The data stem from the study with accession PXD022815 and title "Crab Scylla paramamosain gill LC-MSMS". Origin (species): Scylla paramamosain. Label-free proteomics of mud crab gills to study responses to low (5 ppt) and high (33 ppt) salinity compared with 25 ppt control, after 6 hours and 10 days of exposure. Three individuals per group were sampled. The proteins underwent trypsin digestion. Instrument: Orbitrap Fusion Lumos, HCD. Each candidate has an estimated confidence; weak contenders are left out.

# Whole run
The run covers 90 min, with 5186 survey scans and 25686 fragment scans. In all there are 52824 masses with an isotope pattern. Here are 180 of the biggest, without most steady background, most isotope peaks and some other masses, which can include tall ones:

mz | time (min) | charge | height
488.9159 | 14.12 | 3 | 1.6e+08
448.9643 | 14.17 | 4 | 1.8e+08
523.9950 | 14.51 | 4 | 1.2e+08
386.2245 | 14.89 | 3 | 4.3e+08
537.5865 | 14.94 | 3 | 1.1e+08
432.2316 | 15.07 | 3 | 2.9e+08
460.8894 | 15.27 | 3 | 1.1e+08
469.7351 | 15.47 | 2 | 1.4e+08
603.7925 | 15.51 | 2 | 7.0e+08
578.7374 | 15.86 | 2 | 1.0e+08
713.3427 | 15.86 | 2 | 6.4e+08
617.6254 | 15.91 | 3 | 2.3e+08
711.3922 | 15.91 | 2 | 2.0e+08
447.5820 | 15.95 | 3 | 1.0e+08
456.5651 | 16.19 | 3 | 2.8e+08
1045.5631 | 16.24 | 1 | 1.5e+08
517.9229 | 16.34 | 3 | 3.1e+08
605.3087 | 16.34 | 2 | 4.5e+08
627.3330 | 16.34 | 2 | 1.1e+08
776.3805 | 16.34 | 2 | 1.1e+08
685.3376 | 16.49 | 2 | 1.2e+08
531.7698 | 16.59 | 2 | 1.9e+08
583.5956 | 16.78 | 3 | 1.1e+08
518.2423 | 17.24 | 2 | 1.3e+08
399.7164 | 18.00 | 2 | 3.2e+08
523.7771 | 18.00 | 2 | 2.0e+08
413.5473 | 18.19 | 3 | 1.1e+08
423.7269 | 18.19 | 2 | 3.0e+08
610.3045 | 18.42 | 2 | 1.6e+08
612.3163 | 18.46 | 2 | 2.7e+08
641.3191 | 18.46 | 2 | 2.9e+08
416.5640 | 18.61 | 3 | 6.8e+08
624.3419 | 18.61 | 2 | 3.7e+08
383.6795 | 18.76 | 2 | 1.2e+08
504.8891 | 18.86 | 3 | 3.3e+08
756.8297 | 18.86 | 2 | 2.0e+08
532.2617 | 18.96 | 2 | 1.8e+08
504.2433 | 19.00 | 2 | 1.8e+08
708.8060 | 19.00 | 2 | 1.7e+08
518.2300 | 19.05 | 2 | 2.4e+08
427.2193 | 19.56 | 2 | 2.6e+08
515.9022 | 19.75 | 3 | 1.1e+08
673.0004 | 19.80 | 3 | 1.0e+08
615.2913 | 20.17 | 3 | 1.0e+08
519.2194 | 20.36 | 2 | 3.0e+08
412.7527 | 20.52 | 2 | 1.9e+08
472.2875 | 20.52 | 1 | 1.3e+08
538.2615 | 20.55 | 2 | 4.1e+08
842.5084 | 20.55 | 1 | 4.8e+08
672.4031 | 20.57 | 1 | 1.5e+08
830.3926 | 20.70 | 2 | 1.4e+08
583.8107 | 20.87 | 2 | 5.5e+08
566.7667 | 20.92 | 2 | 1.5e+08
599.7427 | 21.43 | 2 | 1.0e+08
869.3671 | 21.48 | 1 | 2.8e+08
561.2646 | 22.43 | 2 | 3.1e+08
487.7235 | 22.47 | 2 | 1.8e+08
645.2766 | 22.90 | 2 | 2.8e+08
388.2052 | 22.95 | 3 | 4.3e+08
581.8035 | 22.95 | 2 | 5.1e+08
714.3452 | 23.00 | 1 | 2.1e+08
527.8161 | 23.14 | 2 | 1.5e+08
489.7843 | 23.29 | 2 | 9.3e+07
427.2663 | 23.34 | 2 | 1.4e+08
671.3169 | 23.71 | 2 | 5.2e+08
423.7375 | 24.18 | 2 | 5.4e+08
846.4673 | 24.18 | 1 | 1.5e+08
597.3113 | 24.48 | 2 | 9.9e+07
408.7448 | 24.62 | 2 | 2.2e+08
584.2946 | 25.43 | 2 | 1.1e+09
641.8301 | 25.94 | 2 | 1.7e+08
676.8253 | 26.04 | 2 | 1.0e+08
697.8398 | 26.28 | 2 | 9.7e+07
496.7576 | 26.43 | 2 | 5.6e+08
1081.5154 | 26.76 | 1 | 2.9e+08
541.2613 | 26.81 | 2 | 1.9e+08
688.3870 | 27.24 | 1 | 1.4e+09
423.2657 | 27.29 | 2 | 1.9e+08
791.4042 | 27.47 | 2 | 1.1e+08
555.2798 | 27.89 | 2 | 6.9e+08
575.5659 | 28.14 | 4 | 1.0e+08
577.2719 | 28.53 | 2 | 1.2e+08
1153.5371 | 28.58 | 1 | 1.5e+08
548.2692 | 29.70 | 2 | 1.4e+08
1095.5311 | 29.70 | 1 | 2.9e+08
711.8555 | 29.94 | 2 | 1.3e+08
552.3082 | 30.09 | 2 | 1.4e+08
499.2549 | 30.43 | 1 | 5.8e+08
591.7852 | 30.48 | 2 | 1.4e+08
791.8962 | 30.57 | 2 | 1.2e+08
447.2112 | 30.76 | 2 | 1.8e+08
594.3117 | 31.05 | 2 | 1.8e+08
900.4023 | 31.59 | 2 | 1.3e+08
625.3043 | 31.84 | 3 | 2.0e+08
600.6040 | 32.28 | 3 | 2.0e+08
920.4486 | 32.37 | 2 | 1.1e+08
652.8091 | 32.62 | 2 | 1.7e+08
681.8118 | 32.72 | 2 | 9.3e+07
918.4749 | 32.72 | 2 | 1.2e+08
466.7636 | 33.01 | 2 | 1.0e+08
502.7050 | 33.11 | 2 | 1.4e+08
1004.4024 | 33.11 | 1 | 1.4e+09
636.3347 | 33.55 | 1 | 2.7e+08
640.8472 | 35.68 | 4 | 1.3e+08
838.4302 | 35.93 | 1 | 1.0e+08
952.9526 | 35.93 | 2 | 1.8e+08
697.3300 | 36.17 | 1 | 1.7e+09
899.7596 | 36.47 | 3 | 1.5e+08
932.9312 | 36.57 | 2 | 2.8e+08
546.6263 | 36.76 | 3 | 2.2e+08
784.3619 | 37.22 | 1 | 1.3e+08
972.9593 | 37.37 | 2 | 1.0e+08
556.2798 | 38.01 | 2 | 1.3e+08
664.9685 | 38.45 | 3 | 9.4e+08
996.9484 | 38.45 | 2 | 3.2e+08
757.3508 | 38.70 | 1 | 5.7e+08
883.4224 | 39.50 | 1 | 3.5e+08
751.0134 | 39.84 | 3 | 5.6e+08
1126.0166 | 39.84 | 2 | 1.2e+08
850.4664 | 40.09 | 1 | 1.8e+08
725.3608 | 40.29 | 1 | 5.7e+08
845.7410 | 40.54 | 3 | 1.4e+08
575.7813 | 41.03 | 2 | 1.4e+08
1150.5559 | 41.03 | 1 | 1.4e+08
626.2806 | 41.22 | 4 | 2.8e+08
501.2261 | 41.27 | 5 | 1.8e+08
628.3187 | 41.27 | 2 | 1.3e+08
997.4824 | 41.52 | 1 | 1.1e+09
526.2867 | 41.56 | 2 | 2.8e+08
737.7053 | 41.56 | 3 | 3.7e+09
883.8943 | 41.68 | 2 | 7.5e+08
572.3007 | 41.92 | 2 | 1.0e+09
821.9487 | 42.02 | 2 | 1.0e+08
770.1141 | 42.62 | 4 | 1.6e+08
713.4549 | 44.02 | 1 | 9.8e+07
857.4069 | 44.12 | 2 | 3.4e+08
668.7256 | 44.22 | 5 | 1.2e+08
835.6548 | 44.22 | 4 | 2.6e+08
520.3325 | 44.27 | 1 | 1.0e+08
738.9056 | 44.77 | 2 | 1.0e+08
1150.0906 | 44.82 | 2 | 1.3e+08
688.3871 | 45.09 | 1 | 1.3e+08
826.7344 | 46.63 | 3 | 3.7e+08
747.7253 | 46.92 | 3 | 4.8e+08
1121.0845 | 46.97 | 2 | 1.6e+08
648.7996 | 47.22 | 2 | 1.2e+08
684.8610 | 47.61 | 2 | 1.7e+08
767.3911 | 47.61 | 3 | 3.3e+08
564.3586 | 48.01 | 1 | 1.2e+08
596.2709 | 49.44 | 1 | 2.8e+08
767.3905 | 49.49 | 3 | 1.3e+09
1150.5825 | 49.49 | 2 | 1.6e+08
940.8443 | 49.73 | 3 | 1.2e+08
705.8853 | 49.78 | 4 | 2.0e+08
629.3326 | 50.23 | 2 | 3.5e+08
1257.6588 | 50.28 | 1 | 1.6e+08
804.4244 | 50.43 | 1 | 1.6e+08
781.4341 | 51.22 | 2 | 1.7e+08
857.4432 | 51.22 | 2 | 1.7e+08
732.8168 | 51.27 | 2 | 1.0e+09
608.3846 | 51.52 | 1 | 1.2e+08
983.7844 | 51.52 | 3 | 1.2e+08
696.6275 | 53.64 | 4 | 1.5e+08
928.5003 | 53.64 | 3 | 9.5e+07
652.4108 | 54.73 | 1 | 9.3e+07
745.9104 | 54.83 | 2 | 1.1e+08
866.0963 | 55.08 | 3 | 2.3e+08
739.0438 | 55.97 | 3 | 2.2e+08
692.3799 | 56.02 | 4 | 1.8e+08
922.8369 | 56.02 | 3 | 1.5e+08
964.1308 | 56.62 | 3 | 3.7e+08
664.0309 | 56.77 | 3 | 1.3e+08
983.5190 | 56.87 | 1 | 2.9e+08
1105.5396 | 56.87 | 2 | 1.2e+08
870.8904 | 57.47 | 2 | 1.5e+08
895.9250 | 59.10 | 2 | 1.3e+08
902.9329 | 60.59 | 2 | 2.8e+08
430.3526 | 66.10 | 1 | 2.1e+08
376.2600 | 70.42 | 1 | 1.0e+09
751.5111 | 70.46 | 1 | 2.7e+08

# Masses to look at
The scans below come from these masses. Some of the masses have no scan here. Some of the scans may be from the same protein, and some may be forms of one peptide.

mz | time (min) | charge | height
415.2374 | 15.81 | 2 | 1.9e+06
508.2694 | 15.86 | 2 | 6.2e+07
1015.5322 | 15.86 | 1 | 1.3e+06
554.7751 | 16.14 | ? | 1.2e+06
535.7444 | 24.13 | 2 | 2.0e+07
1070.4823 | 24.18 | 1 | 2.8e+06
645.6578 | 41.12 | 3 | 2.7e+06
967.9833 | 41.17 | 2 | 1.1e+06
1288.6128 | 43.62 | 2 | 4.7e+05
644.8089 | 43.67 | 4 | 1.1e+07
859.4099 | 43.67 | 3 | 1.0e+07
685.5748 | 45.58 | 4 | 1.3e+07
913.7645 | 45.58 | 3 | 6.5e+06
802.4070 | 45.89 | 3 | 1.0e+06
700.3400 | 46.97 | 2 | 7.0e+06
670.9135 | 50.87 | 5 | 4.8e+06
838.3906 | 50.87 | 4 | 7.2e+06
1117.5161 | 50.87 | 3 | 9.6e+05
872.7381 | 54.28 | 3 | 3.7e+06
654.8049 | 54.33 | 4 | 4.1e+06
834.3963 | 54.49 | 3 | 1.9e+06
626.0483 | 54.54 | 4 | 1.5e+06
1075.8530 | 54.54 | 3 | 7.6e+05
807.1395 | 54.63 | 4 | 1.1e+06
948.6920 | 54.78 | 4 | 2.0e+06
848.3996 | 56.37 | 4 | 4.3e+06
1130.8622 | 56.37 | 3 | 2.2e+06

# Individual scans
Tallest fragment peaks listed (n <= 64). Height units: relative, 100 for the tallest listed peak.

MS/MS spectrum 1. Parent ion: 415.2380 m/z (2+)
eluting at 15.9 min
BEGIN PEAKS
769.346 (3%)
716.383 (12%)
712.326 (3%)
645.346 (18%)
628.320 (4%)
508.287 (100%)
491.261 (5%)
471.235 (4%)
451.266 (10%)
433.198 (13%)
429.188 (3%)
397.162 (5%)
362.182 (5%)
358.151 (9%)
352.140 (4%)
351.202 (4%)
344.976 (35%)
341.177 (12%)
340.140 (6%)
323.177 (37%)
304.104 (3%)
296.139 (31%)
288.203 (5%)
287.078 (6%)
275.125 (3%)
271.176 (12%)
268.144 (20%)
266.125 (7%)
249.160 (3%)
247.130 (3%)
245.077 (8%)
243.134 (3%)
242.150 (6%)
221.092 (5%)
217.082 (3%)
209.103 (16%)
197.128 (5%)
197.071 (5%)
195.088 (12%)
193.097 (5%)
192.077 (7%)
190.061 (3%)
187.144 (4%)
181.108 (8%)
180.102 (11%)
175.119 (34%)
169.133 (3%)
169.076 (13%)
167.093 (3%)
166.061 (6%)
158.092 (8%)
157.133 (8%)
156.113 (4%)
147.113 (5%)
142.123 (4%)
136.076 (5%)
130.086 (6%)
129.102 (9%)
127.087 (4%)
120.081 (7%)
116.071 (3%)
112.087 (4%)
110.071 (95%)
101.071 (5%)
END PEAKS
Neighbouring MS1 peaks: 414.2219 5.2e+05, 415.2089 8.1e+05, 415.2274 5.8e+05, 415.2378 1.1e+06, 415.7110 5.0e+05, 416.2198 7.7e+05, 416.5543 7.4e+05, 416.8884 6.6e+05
Best match: IAHGYIR (confidence 0.99)
Labelled peaks: 508.287 y4, 110.071 imm(H), 323.177 y5^2, 175.119 y1, 645.346 y5, 209.103 internal-AH, 271.176 y2-NH3, 716.383 y6, 195.088 internal-HG, 451.266 y3, 358.151 internal-HGY, 181.108 internal-AH-CO, 158.092 y1-NH3, 157.133 a2, 266.125 internal-AHG, 136.076 imm(Y), 221.092 internal-GY, 491.261 y4-NH3, 288.203 y2, 193.097 internal-GY-CO, 112.087 imm(R-NH3), 471.235 internal-HGYI, 628.320 y5-NH3, 429.188 internal-AHGY, 167.093 internal-HG-CO

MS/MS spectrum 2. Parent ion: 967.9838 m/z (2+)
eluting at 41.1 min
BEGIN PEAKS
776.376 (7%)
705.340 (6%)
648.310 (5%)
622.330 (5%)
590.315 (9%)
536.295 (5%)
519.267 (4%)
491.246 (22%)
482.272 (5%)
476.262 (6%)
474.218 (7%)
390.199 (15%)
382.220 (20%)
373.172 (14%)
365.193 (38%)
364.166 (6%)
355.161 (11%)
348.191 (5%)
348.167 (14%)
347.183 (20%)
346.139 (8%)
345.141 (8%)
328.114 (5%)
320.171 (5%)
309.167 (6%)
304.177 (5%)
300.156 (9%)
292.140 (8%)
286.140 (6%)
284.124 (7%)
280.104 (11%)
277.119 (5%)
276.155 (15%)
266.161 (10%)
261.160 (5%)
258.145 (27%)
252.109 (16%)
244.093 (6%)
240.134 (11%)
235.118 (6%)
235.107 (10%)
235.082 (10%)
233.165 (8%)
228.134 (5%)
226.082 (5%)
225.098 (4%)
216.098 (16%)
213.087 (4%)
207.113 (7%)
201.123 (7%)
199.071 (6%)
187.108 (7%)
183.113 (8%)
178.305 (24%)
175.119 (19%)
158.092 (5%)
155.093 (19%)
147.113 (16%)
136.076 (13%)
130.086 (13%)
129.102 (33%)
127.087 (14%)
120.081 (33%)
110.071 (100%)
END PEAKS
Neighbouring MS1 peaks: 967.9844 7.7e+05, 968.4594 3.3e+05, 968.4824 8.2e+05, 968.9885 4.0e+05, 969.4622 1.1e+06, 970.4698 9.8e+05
Best match: LNHK(+43.01)EFSFIADVTNEK (confidence 0.90)
Labelled peaks: 110.071 imm(H), 365.193 b3, 120.081 imm(F), 129.102 y1-H2O, 258.145 y2-H2O, 491.246 y4, 347.183 b3-H2O, 252.109 internal-NH, 147.113 y1, 216.098 internal-TN, 390.199 y3, 276.155 y2, 373.172 y3-NH3, 348.167 b3-NH3, 130.086 y1-NH3, 235.107 internal-FS, 590.315 y5, 300.156 internal-IAD, 345.141 internal-TNE, 183.113 internal-VT-H2O, 233.165 internal-FI-CO, 207.113 internal-FS-CO, 474.218 y4-NH3, 776.376 y7, 201.123 internal-VT, 244.093 internal-NE, 286.140 internal-ADV, 309.167 internal-HK(+43.01), 705.340 y6, 536.295 b4, 648.310 b5-NH3, 228.134 b2, 348.191 internal-SFI, 226.082 internal-NE-H2O, 277.119 internal-EF, 261.160 internal-FI, 519.267 b4-NH3

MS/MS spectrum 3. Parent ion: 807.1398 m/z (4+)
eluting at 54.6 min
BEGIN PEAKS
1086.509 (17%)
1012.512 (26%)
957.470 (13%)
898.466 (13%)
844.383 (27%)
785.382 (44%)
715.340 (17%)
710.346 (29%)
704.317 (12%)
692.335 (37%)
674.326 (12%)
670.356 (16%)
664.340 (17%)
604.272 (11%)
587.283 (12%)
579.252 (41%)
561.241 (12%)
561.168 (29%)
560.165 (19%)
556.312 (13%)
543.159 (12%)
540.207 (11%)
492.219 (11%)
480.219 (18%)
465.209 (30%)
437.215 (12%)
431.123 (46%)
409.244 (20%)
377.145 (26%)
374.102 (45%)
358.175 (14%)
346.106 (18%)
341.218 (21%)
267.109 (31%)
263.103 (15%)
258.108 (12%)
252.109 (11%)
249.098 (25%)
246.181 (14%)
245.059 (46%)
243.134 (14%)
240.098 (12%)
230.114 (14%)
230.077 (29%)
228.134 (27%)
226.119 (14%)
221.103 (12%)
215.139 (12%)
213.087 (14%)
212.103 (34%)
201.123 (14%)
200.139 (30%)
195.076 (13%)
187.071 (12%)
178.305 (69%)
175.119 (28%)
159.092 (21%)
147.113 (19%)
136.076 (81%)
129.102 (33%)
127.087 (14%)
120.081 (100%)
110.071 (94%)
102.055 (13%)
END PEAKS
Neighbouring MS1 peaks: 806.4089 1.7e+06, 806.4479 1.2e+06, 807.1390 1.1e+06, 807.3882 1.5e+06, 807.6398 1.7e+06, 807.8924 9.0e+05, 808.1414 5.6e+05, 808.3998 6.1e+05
Best match: EHKDSLPPYTQQELEFDGVNIDNFYVK (confidence 0.90)
Labelled peaks: 120.081 imm(F), 110.071 imm(H), 136.076 imm(Y), 785.382 y6, 579.252 b5-H2O, 692.335 b6-H2O, 212.103 internal-TQ-H2O, 129.102 y1-H2O, 267.109 b2, 200.139 internal-NI-CO, 230.077 internal-DN, 710.346 b6, 228.134 internal-NI, 1012.512 y8, 377.145 internal-DNF, 249.098 b2-H2O, 409.244 y3, 147.113 y1, 715.340 internal-PPYTQQ, 670.356 y5, 263.103 internal-FD, 201.123 internal-SL, 358.175 internal-PPY, 243.134 internal-EL, 230.114 internal-TQ, 246.181 y2, 898.466 y7, 556.312 y4, 102.055 a1, 215.139 internal-EL-CO, 240.098 internal-QE-H2O, 258.108 internal-QE, 587.283 internal-PPYTQ, 540.207 internal-DNFY, 492.219 b4-H2O

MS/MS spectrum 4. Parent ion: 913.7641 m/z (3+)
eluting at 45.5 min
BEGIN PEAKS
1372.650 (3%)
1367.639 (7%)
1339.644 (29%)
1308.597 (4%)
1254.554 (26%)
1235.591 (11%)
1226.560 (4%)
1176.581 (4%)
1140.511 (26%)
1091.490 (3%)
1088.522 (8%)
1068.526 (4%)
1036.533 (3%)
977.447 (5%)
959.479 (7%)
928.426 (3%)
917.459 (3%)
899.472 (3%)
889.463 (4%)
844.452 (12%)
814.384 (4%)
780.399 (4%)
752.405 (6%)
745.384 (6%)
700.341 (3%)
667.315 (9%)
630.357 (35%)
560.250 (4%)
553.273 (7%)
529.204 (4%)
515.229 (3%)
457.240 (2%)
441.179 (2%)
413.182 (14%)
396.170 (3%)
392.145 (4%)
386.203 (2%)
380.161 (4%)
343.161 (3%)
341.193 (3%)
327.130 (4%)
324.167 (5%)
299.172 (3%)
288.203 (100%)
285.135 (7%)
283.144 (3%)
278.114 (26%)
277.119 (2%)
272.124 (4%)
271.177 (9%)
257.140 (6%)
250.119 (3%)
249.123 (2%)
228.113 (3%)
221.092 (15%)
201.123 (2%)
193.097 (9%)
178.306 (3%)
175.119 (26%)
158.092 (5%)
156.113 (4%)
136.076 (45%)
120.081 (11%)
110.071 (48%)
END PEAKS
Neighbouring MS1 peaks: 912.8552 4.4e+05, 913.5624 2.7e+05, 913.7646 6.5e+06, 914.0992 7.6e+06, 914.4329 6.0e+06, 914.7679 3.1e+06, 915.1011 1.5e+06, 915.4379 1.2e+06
Best match: YGGYFPSRPDNIHFEDVDGVADIR (confidence 0.99)
Labelled peaks: 288.203 y2, 110.071 imm(H), 136.076 imm(Y), 630.357 y6, 1339.644 a12, 278.114 b3, 1140.511 b10, 175.119 y1, 1254.554 b11, 221.092 b2, 413.182 a4, 844.452 y8, 120.081 imm(F), 1235.591 y11, 667.315 internal-PSRPDN, 271.177 y2-NH3, 193.097 a2, 1088.522 y10, 1367.639 b12, 553.273 internal-PSRPD, 959.479 y9, 285.135 internal-HF, 745.384 y7, 257.140 internal-HF-CO, 158.092 y1-NH3, 392.145 internal-FED, 1226.560 a11, 529.204 internal-HFED, 272.124 internal-VDG, 327.130 internal-PDN, 928.426 b8, 1372.650 y12, 343.161 internal-DNI, 341.193 internal-PSR, 250.119 a3, 249.123 internal-FE-CO, 277.119 internal-FE, 457.240 y4-NH3, 441.179 b4, 386.203 y3-NH3

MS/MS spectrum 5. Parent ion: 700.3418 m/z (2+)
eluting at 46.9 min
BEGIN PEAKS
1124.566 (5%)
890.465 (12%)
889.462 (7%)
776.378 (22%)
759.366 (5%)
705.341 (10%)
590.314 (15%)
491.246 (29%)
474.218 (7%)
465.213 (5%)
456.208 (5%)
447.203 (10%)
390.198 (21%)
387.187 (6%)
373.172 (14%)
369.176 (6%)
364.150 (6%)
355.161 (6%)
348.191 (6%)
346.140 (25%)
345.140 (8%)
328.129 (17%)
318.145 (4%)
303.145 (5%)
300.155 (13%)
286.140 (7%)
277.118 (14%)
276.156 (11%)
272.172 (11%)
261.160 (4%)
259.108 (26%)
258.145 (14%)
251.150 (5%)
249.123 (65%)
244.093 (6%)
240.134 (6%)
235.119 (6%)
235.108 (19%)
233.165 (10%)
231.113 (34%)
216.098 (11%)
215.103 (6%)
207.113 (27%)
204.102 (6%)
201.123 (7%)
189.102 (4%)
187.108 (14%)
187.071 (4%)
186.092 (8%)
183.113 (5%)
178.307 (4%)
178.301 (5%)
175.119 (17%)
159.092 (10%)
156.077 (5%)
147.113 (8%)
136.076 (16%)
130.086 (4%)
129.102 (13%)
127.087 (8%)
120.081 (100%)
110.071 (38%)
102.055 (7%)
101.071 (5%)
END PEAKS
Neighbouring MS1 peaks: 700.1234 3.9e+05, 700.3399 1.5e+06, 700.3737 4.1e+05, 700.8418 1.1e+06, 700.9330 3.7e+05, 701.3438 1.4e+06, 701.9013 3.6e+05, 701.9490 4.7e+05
Compared with scan 2, the neutral mass is about 535.28 Da lighter. Recurring here: that scan's y1, y2, y3, y4, y5, y6 and y7.
Best match: EFSFIADVTNEK (confidence 0.99)
Labelled peaks: 120.081 imm(F), 249.123 a2, 491.246 y4, 207.113 internal-FS-CO, 259.108 b2-H2O, 346.140 b3-H2O, 776.378 y7, 390.198 y3, 235.108 internal-FS, 590.314 y5, 373.172 y3-NH3, 277.118 b2, 187.108 internal-DV-CO, 258.145 y2-H2O, 129.102 y1-H2O, 300.155 internal-IAD, 276.156 y2, 216.098 internal-TN, 705.341 y6, 233.165 internal-FI-CO, 147.113 y1, 345.140 internal-TNE, 102.055 a1, 201.123 internal-VT, 889.462 y8, 286.140 internal-ADV, 474.218 y4-NH3, 387.187 internal-ADVT, 244.093 internal-NE, 348.191 internal-SFI, 215.103 internal-DV, 364.150 b3, 183.113 internal-VT-H2O, 261.160 internal-FI, 130.086 y1-NH3, 187.071 internal-AD

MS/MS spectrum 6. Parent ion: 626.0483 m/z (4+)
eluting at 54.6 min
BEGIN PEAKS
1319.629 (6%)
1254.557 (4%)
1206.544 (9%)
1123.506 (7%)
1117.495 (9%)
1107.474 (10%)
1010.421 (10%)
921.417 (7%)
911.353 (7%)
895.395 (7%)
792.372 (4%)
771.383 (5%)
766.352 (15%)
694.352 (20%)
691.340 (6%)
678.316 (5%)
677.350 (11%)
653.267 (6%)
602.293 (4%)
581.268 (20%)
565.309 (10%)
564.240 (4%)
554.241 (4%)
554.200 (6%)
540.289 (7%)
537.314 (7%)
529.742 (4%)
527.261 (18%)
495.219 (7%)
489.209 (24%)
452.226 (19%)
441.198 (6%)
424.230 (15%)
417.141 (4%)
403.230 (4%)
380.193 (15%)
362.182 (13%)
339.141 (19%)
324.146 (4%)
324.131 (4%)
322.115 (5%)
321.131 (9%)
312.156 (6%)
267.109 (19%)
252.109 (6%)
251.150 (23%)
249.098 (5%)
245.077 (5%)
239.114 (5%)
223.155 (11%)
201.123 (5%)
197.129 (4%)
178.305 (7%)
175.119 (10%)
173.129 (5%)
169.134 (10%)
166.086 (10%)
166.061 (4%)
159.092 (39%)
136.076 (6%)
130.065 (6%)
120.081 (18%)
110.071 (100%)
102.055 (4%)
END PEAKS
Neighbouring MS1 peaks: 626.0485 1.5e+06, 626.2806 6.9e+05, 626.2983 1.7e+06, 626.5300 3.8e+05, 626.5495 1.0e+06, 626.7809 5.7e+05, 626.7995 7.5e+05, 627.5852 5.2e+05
Best match: LSNHLEPVDELHWDDVIHEGF (confidence 0.90)
Labelled peaks: 110.071 imm(H), 159.092 imm(W), 489.209 y4, 694.352 b6, 339.141 internal-SNH, 452.226 b4, 120.081 imm(F), 424.230 a4, 380.193 internal-HLE, 362.182 internal-HLE-H2O, 565.309 b5, 166.086 y1, 321.131 internal-SNH-H2O, 1117.495 y9, 537.314 a5, 495.219 internal-DELH, 312.156 internal-PVD, 441.198 internal-EPVD, 554.200 internal-HWDD, 691.340 internal-PVDELH, 201.123 b2, 173.129 a2, 602.293 y5, 1254.557 y10, 417.141 internal-WDD, 324.131 internal-HEG, 102.055 imm(E)

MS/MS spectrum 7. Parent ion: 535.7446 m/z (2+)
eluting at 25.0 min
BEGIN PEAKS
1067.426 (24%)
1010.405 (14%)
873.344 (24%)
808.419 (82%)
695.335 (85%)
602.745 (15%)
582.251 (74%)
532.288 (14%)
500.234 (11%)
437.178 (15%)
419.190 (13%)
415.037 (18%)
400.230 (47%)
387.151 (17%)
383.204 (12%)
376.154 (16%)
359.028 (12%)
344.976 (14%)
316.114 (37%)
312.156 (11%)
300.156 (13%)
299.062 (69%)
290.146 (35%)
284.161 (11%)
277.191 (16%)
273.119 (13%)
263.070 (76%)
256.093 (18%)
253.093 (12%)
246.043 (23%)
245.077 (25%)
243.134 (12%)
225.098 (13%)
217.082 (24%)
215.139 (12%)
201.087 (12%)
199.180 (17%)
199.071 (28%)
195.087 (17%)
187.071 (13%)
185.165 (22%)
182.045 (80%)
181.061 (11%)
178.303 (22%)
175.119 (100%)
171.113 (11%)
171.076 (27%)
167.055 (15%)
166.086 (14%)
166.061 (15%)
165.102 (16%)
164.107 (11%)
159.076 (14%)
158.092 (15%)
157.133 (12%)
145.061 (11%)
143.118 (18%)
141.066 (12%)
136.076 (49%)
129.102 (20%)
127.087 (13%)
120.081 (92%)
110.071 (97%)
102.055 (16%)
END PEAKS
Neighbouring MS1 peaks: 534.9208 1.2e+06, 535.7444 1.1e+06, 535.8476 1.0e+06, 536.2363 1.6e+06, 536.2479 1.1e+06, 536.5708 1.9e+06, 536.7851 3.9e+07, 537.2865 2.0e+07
Best match: DM(+15.99)LLYEDR (confidence 0.99)
Labelled peaks: 175.119 y1, 695.335 y5, 808.419 y6, 263.070 b2, 582.251 y4, 136.076 imm(Y), 290.146 y2, 199.071 b2-CH4SO, 102.055 imm(E), 376.154 b3, 158.092 y1-NH3, 419.190 y3, 273.119 y2-NH3, 312.156 b3-CH4SO

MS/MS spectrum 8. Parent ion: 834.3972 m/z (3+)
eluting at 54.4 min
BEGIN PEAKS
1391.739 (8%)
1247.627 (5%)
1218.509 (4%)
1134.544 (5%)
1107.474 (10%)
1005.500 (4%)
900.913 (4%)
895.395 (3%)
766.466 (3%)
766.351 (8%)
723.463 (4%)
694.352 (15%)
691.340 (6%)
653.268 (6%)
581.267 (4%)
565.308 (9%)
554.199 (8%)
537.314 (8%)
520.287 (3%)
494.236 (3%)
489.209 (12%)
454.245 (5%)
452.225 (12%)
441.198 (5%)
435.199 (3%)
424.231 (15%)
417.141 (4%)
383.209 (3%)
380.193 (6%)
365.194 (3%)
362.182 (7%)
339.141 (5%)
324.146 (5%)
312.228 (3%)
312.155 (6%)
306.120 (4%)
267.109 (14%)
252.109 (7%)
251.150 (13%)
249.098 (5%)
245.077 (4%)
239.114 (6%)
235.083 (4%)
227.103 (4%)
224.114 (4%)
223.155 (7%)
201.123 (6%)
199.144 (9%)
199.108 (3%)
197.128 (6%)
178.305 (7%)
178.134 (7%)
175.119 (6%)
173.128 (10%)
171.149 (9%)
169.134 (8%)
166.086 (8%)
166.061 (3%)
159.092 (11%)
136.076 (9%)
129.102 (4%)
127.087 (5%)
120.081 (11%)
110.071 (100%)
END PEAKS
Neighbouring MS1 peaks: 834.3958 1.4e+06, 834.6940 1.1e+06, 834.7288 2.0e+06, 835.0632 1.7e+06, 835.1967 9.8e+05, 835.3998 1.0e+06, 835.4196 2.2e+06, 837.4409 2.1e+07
Same neutral mass as scan 6, in a different charge state and at about the same time. Recurring here: scan 6's b2, b4, b5, b6, y1 and y4.
Best match: LSNHLEPVDELHWDDVIHEGF (confidence 0.99)
Labelled peaks: 110.071 imm(H), 694.352 b6, 424.231 a4, 267.109 internal-HE, 251.150 internal-HL, 452.225 b4, 489.209 y4, 120.081 imm(F), 159.092 imm(W), 173.128 a2, 565.308 b5, 166.086 y1, 554.199 internal-HWDD, 169.134 internal-PV-CO, 537.314 a5, 223.155 internal-HL-CO, 362.182 internal-HLE-H2O, 252.109 internal-NH, 380.193 internal-HLE, 201.123 b2, 312.155 internal-PVD, 197.128 internal-PV, 691.340 internal-PVDELH, 239.114 internal-HE-CO, 324.146 internal-HW, 249.098 internal-HE-H2O, 441.198 internal-EPVD, 1247.627 b11, 1134.544 b10, 339.141 internal-SNH, 417.141 internal-WDD, 227.103 internal-EP, 1005.500 b9, 900.913 b15^2, 245.077 internal-DE, 224.114 internal-NH-CO, 435.199 b4-NH3, 199.108 internal-EP-CO, 365.194 internal-NHL, 494.236 internal-NHLE

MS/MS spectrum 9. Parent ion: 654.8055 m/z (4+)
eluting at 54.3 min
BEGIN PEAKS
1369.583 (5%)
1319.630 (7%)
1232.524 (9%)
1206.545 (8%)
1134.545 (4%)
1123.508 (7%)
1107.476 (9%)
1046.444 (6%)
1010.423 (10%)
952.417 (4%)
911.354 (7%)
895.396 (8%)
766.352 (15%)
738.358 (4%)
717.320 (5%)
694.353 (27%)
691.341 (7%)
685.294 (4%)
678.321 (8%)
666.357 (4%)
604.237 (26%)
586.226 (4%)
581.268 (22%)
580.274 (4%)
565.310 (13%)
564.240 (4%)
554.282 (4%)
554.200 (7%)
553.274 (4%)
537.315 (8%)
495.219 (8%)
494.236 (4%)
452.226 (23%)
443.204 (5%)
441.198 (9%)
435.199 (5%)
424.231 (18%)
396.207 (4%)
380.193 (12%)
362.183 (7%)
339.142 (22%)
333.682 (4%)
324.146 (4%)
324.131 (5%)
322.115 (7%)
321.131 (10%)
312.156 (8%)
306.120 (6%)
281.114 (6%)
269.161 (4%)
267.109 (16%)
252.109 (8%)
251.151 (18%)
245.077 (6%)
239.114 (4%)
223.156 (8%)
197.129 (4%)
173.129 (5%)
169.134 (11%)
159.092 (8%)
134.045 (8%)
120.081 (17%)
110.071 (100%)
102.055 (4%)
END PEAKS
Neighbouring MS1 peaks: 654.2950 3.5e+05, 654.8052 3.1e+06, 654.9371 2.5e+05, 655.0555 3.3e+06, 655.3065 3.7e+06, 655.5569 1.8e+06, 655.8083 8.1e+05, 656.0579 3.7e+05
Relative to scan 8, this peptide measures about 115.02 Da heavier. Shared peaks include that scan's b4, b5, b6 and b10. Shifted by that mass: that scan's y1 to 281.114 (y2 here), y4 to 604.237 (y5 here).
Best match: LSNHLEPVDELHWDDVIHEGFD (confidence 0.99)
Labelled peaks: 110.071 imm(H), 694.353 b6, 604.237 y5, 452.226 b4, 339.142 internal-SNH, 424.231 a4, 251.151 internal-HL, 120.081 imm(F), 267.109 internal-HE, 565.310 b5, 380.193 internal-HLE, 169.134 internal-PV-CO, 321.131 internal-SNH-H2O, 441.198 internal-EPVD, 1232.524 y10, 159.092 imm(W), 252.109 internal-NH, 223.156 internal-HL-CO, 537.315 a5, 312.156 internal-PVD, 495.219 internal-DELH, 134.045 y1, 691.341 internal-PVDELH, 362.183 internal-HLE-H2O, 554.200 internal-HWDD, 245.077 internal-DE, 281.114 y2, 306.120 internal-HEG-H2O, 1046.444 y9, 324.131 internal-HEG, 717.320 y6, 173.129 a2, 435.199 b4-NH3, 1369.583 y11, 197.129 internal-PV, 494.236 internal-NHLE, 685.294 y11^2, 239.114 internal-HE-CO, 554.282 internal-PVDEL, 324.146 internal-HW, 396.207 b7^2, 586.226 y5-H2O, 102.055 imm(E), 1134.545 b10, 666.357 a6

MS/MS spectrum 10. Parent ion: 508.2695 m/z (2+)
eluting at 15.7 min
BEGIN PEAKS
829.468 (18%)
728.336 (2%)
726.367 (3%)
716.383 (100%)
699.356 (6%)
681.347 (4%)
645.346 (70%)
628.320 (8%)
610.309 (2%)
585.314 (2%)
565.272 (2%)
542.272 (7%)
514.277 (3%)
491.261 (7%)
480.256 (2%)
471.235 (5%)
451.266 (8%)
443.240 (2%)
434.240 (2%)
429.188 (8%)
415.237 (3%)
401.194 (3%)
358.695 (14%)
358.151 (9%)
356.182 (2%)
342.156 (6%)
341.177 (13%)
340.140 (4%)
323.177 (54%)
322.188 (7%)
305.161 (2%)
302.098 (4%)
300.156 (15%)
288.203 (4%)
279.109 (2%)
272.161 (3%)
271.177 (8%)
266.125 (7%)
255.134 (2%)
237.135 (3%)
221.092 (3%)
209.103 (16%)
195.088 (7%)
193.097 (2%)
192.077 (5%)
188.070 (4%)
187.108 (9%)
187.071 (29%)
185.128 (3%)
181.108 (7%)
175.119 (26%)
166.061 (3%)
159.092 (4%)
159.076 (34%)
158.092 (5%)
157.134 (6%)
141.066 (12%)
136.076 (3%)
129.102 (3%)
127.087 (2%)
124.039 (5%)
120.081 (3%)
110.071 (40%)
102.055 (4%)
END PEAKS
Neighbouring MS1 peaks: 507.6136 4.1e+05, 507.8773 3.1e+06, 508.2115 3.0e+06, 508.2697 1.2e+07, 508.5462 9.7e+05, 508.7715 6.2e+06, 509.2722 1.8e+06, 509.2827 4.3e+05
Relative to scan 1, this peptide measures about 186.06 Da heavier. The peaks in common include that scan's y1, y2, y3, y5, y5^2 and y6.
Best match: DAIAHGYIR (confidence 0.99)
Labelled peaks: 716.383 y6, 645.346 y5, 323.177 y5^2, 110.071 imm(H), 159.076 a2, 187.071 b2, 175.119 y1, 829.468 y7, 209.103 internal-AH, 300.156 b3, 358.695 y6^2, 358.151 internal-HGY, 271.177 y2-NH3, 451.266 y3, 628.320 y5-NH3, 429.188 internal-AHGY, 322.188 internal-IAH, 195.088 internal-HG, 266.125 internal-AHG, 181.108 internal-AH-CO, 491.261 y4-NH3, 699.356 y6-NH3, 157.134 internal-AI-CO, 471.235 internal-HGYI, 158.092 y1-NH3, 288.203 y2, 185.128 internal-AI, 415.237 y7^2, 272.161 a3, 221.092 internal-GY, 136.076 imm(Y), 728.336 b7, 193.097 internal-GY-CO, 434.240 y3-NH3, 565.272 b6

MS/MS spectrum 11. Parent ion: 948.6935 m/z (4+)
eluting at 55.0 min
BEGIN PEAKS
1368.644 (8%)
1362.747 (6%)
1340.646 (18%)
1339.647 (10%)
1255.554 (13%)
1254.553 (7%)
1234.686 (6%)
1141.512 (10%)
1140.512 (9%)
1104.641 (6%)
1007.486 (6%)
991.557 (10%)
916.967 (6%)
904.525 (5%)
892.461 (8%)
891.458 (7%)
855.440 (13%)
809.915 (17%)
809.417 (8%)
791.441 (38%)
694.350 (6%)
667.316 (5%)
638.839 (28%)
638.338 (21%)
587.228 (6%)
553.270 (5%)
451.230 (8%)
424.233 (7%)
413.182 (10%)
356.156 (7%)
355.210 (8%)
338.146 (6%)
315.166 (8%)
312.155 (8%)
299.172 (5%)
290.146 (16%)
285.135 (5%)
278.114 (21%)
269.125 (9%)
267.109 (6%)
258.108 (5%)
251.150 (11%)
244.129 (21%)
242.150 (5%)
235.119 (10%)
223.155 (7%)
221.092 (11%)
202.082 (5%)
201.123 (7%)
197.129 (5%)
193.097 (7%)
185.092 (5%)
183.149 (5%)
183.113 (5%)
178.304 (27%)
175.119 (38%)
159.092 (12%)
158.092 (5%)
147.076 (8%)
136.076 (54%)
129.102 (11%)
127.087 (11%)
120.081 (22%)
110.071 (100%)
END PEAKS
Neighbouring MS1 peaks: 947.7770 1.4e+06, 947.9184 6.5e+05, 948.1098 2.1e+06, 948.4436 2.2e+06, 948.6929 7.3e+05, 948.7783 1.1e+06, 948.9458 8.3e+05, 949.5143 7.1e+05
Best match: YGGYFPSRPDNIHFEDVDGVADIRDM(+15.99)LLYEDR picked at isotope +1 (confidence 0.60)
Labelled peaks: 110.071 imm(H), 136.076 imm(Y), 175.119 y1, 120.081 imm(F), 278.114 b3, 290.146 y2, 1255.554 b11 M+1, 221.092 b2, 1141.512 b10 M+1, 1140.512 b10, 892.461 y7-CH4SO M+1, 1254.553 b11, 193.097 a2, 891.458 y7-CH4SO, 158.092 y1-NH3, 553.270 internal-PSRPD, 667.316 internal-PSRPDN

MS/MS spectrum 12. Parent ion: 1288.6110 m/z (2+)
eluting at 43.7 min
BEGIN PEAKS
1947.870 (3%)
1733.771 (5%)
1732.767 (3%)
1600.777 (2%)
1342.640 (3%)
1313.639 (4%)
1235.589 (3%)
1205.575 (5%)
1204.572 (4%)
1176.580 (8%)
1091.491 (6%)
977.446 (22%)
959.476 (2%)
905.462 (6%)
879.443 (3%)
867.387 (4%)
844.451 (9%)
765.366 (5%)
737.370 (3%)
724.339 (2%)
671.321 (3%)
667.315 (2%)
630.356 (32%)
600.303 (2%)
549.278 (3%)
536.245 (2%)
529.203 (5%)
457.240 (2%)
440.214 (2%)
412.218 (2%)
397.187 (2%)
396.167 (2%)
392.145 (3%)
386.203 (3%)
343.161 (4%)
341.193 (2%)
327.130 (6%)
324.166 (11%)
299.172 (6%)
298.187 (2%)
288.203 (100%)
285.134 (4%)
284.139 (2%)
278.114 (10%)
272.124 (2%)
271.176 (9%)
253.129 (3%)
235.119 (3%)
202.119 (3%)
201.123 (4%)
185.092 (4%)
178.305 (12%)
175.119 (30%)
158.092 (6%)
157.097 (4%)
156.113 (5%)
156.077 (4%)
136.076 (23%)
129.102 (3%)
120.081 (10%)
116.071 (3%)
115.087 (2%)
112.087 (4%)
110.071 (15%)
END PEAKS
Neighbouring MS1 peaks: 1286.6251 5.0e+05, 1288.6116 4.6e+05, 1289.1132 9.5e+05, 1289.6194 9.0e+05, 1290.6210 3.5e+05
Against scan 4, this peptide measures about 163.06 Da lighter. Recurring here: that scan's y1, y2, y6, y8, y9 and y11. Shifted by that mass: scan 4's b4 to 278.114 (b3 here), b8 to 765.366 (b7 here), b10 to 977.446 (b9 here), b11 to 1091.491 (b10 here), b12 to 1204.572 (b11 here).
Best match: GGYFPSRPDNIHFEDVDGVADIR (confidence 0.99)
Labelled peaks: 288.203 y2, 630.356 y6, 175.119 y1, 136.076 imm(Y), 977.446 b9, 110.071 imm(H), 120.081 imm(F), 278.114 b3, 271.176 y2-NH3, 844.451 y8, 1176.580 a11, 1091.491 b10, 327.130 internal-PDN, 158.092 y1-NH3, 765.366 b7, 1205.575 b11 M+1, 529.203 internal-HFED, 285.134 internal-HF, 1204.572 b11, 185.092 internal-PS, 343.161 internal-DNI, 112.087 imm(R-NH3), 157.097 internal-GV, 129.102 internal-GV-CO, 737.370 a7, 392.145 internal-FED, 386.203 y3-NH3, 1732.767 b15, 1235.589 y11, 671.321 b12^2, 341.193 internal-PSR, 724.339 internal-PDNIHF, 667.315 internal-PSRPDN, 440.214 internal-PDNI, 959.476 y9, 272.124 internal-VDG, 457.240 y4-NH3

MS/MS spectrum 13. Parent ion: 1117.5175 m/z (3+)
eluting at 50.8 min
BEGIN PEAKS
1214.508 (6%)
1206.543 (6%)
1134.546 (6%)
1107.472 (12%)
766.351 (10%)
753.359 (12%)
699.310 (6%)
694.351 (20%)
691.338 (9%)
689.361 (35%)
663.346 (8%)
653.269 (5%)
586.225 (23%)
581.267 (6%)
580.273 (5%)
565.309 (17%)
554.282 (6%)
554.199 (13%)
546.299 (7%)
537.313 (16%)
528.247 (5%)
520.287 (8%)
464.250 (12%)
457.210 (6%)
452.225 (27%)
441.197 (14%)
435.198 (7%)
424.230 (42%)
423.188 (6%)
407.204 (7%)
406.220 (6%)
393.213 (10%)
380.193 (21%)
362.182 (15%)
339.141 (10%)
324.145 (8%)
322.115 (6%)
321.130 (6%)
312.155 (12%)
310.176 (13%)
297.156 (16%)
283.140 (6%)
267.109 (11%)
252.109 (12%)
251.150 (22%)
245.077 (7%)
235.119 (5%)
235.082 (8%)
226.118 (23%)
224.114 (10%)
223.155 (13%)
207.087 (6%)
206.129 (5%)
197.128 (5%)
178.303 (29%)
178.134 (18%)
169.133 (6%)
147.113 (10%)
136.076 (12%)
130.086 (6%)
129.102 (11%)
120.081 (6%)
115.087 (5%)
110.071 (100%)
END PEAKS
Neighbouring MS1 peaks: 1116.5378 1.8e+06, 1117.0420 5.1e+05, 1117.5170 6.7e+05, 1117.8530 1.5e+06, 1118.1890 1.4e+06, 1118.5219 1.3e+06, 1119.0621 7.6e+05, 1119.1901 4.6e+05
Compared with scan 9, the neutral mass is about 734.34 Da heavier. Recurring here: scan 9's b4, b5, b6 and b10.
Best match: LSNHLEPVDELHWDDVIHEGFDPQAM(+15.99)YK (confidence 0.90)
Labelled peaks: 110.071 imm(H), 424.230 a4, 689.361 y6-CH4SO, 452.225 b4, 380.193 internal-HLE, 694.351 b6, 565.309 b5, 537.313 a5, 297.156 b3-H2O, 362.182 internal-HLE-H2O, 441.197 internal-EPVD, 310.176 y2, 554.199 internal-HWDD, 312.155 internal-PVD, 136.076 imm(Y), 464.250 y4-CH4SO, 753.359 y6, 129.102 y1-H2O, 339.141 internal-SNH, 147.113 y1, 393.213 y3-CH4SO, 691.338 internal-PVDELH, 435.198 b4-NH3, 321.130 internal-SNH-H2O, 554.282 internal-PVDEL, 120.081 imm(F), 1134.546 b10, 130.086 y1-NH3, 457.210 y3, 528.247 y4

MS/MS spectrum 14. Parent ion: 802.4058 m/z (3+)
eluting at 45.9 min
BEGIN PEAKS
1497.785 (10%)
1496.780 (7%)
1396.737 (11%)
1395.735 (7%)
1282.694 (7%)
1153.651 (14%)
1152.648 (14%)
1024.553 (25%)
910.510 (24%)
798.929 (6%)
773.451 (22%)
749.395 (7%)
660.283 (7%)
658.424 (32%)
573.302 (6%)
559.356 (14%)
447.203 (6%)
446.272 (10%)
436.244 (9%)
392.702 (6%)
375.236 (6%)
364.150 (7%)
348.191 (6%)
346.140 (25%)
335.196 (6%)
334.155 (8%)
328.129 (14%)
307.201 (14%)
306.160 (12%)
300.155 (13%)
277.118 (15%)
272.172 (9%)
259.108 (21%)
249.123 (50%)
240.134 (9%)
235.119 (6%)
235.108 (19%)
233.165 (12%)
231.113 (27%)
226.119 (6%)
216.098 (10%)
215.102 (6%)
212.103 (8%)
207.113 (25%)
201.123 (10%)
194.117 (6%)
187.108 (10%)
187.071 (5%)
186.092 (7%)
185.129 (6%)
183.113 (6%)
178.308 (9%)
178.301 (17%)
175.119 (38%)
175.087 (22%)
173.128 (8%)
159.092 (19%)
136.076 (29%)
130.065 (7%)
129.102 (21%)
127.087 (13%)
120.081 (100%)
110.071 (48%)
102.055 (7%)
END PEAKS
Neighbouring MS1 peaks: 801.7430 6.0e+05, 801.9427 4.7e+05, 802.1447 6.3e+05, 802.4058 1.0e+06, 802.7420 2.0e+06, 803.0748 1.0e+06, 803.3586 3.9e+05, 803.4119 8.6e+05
Relative to scan 5, this peptide measures about 1005.53 Da heavier. The peaks in common include scan 5's b2 and b3. Moved by the same mass: that scan's y1 to 1152.648 (y10 here), y3 to 1395.735 (y12 here), y4 to 1496.780 (y13 here).
Best match: EFSFIADVTNEKNHDVLATVR (confidence 0.99)
Labelled peaks: 120.081 imm(F), 249.123 a2, 110.071 imm(H), 175.119 y1, 658.424 y6, 1024.553 y9, 207.113 internal-FS-CO, 346.140 b3-H2O, 910.510 y8, 773.451 y7, 259.108 b2-H2O, 235.108 internal-FS, 277.118 b2, 1153.651 y10 M+1, 1152.648 y10, 559.356 y5, 300.155 internal-IAD, 1396.737 y12 M+1, 1497.785 y13 M+1, 201.123 internal-VT, 216.098 internal-TN, 446.272 y4, 187.108 internal-DV-CO, 173.128 internal-VT-CO, 102.055 a1, 1395.735 y12, 364.150 b3, 1496.780 y13, 375.236 y3, 183.113 internal-VT-H2O, 215.102 internal-DV, 185.129 internal-IA, 348.191 internal-SFI, 187.071 internal-AD

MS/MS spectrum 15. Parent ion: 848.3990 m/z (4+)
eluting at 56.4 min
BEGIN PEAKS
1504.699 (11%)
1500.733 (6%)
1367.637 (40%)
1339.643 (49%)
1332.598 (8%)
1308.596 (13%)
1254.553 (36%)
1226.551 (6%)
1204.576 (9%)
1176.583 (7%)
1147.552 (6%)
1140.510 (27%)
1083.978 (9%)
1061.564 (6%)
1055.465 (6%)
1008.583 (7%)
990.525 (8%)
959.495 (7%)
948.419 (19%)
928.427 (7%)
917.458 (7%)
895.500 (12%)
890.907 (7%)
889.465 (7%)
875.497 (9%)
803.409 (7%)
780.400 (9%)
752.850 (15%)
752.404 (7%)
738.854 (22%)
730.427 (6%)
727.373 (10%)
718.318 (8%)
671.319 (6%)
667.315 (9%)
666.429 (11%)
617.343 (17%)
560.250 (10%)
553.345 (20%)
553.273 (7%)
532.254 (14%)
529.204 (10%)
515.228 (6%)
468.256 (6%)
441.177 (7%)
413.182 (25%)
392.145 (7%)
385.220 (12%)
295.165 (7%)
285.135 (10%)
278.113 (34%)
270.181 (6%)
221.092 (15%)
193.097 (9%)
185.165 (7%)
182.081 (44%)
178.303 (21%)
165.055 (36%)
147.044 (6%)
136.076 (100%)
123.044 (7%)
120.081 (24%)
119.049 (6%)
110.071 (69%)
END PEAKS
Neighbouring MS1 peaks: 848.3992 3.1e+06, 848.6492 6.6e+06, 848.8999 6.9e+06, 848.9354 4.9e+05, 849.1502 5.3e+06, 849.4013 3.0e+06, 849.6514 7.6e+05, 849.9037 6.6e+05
Compared with scan 4, this peptide measures about 651.30 Da heavier. The peaks in common include scan 4's b2, b3, b4, b8, b10, b11 and b12.
Best match: YGGYFPSRPDNIHFEDVDGVADIRDM(+15.99)LLY (confidence 0.99)
Labelled peaks: 136.076 imm(Y), 110.071 imm(H), 1339.643 a12, 182.081 y1, 1367.637 b12, 1254.553 b11, 278.113 b3, 1140.510 b10, 413.182 a4, 120.081 imm(F), 948.419 b16^2, 752.850 b13^2, 221.092 b2, 532.254 internal-IRDM(+15.99), 385.220 internal-DIR, 1504.699 b13, 285.135 internal-HF, 529.204 internal-HFED, 667.315 internal-PSRPDN, 193.097 a2, 875.497 y7-CH4SO, 1083.978 b19^2, 990.525 y8-CH4SO, 295.165 y2, 890.907 b15^2, 928.427 b8, 392.145 internal-FED, 553.273 internal-PSRPD, 441.177 b4, 1226.551 b22^2, 1061.564 y9-CH4SO, 1055.465 b18^2

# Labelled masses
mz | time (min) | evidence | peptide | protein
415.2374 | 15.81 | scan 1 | IAHGYIR | Tyrosinase copper-binding domain-containing protein (A0AAW0T520)
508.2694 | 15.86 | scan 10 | DAIAHGYIR | Tyrosinase copper-binding domain-containing protein (A0AAW0T520)
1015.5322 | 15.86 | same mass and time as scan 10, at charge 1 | DAIAHGYIR | Tyrosinase copper-binding domain-containing protein (A0AAW0T520)
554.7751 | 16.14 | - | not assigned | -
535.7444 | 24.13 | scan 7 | DM(+15.99)LLYEDR | Tyrosinase copper-binding domain-containing protein (A0AAW0T520)
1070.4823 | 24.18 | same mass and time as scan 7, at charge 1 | DM(+15.99)LLYEDR | Tyrosinase copper-binding domain-containing protein (A0AAW0T520)
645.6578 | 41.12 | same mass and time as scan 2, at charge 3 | LNHK(+43.01)EFSFIADVTNEK | Tyrosinase copper-binding domain-containing protein (A0AAW0T520)
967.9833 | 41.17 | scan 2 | LNHK(+43.01)EFSFIADVTNEK | Tyrosinase copper-binding domain-containing protein (A0AAW0T520)
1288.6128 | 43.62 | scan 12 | GGYFPSRPDNIHFEDVDGVADIR | Tyrosinase copper-binding domain-containing protein (A0AAW0T520)
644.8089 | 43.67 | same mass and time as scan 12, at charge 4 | GGYFPSRPDNIHFEDVDGVADIR | Tyrosinase copper-binding domain-containing protein (A0AAW0T520)
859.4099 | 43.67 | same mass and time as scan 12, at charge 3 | GGYFPSRPDNIHFEDVDGVADIR | Tyrosinase copper-binding domain-containing protein (A0AAW0T520)
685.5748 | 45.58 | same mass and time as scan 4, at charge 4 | YGGYFPSRPDNIHFEDVDGVADIR | Tyrosinase copper-binding domain-containing protein (A0AAW0T520)
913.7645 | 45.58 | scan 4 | YGGYFPSRPDNIHFEDVDGVADIR | Tyrosinase copper-binding domain-containing protein (A0AAW0T520)
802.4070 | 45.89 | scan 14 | EFSFIADVTNEKNHDVLATVR | Tyrosinase copper-binding domain-containing protein (A0AAW0T520)
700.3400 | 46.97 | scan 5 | EFSFIADVTNEK | Tyrosinase copper-binding domain-containing protein (A0AAW0T520)
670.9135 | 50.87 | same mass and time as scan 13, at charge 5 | LSNHLEPVDELHWDDVIHEGFDPQAM(+15.99)YK | Tyrosinase copper-binding domain-containing protein (A0AAW0T520)
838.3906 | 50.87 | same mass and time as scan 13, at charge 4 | LSNHLEPVDELHWDDVIHEGFDPQAM(+15.99)YK | Tyrosinase copper-binding domain-containing protein (A0AAW0T520)
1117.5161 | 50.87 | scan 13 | LSNHLEPVDELHWDDVIHEGFDPQAM(+15.99)YK | Tyrosinase copper-binding domain-containing protein (A0AAW0T520)
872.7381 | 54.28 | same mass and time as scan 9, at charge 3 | LSNHLEPVDELHWDDVIHEGFD | Tyrosinase copper-binding domain-containing protein (A0AAW0T520)
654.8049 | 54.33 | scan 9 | LSNHLEPVDELHWDDVIHEGFD | Tyrosinase copper-binding domain-containing protein (A0AAW0T520)
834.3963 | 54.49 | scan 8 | LSNHLEPVDELHWDDVIHEGF | Tyrosinase copper-binding domain-containing protein (A0AAW0T520)
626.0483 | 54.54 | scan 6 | LSNHLEPVDELHWDDVIHEGF | Tyrosinase copper-binding domain-containing protein (A0AAW0T520)
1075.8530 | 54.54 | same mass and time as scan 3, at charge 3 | EHKDSLPPYTQQELEFDGVNIDNFYVK | Tyrosinase copper-binding domain-containing protein (A0AAW0T520)
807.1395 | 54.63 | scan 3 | EHKDSLPPYTQQELEFDGVNIDNFYVK | Tyrosinase copper-binding domain-containing protein (A0AAW0T520)
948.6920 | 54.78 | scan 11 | YGGYFPSRPDNIHFEDVDGVADIRDM(+15.99)LLYEDR picked at isotope +1 (uncertain) | Tyrosinase copper-binding domain-containing protein (A0AAW0T520), if the peptide is right
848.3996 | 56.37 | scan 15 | YGGYFPSRPDNIHFEDVDGVADIRDM(+15.99)LLY | Tyrosinase copper-binding domain-containing protein (A0AAW0T520)
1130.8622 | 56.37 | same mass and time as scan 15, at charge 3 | YGGYFPSRPDNIHFEDVDGVADIRDM(+15.99)LLY | Tyrosinase copper-binding domain-containing protein (A0AAW0T520)

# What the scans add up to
- Scans 1, 2, 3, 4, 5, 6, 7, 8, 9, 10, 12, 13, 14 and 15: 13 peptides of Tyrosinase copper-binding domain-containing protein (O3P69_015327, A0AAW0T520). These scans cover residues 253-312, 315-323, 410-436 and 472-496 of its 668 residues. Scan 11 may belong here too.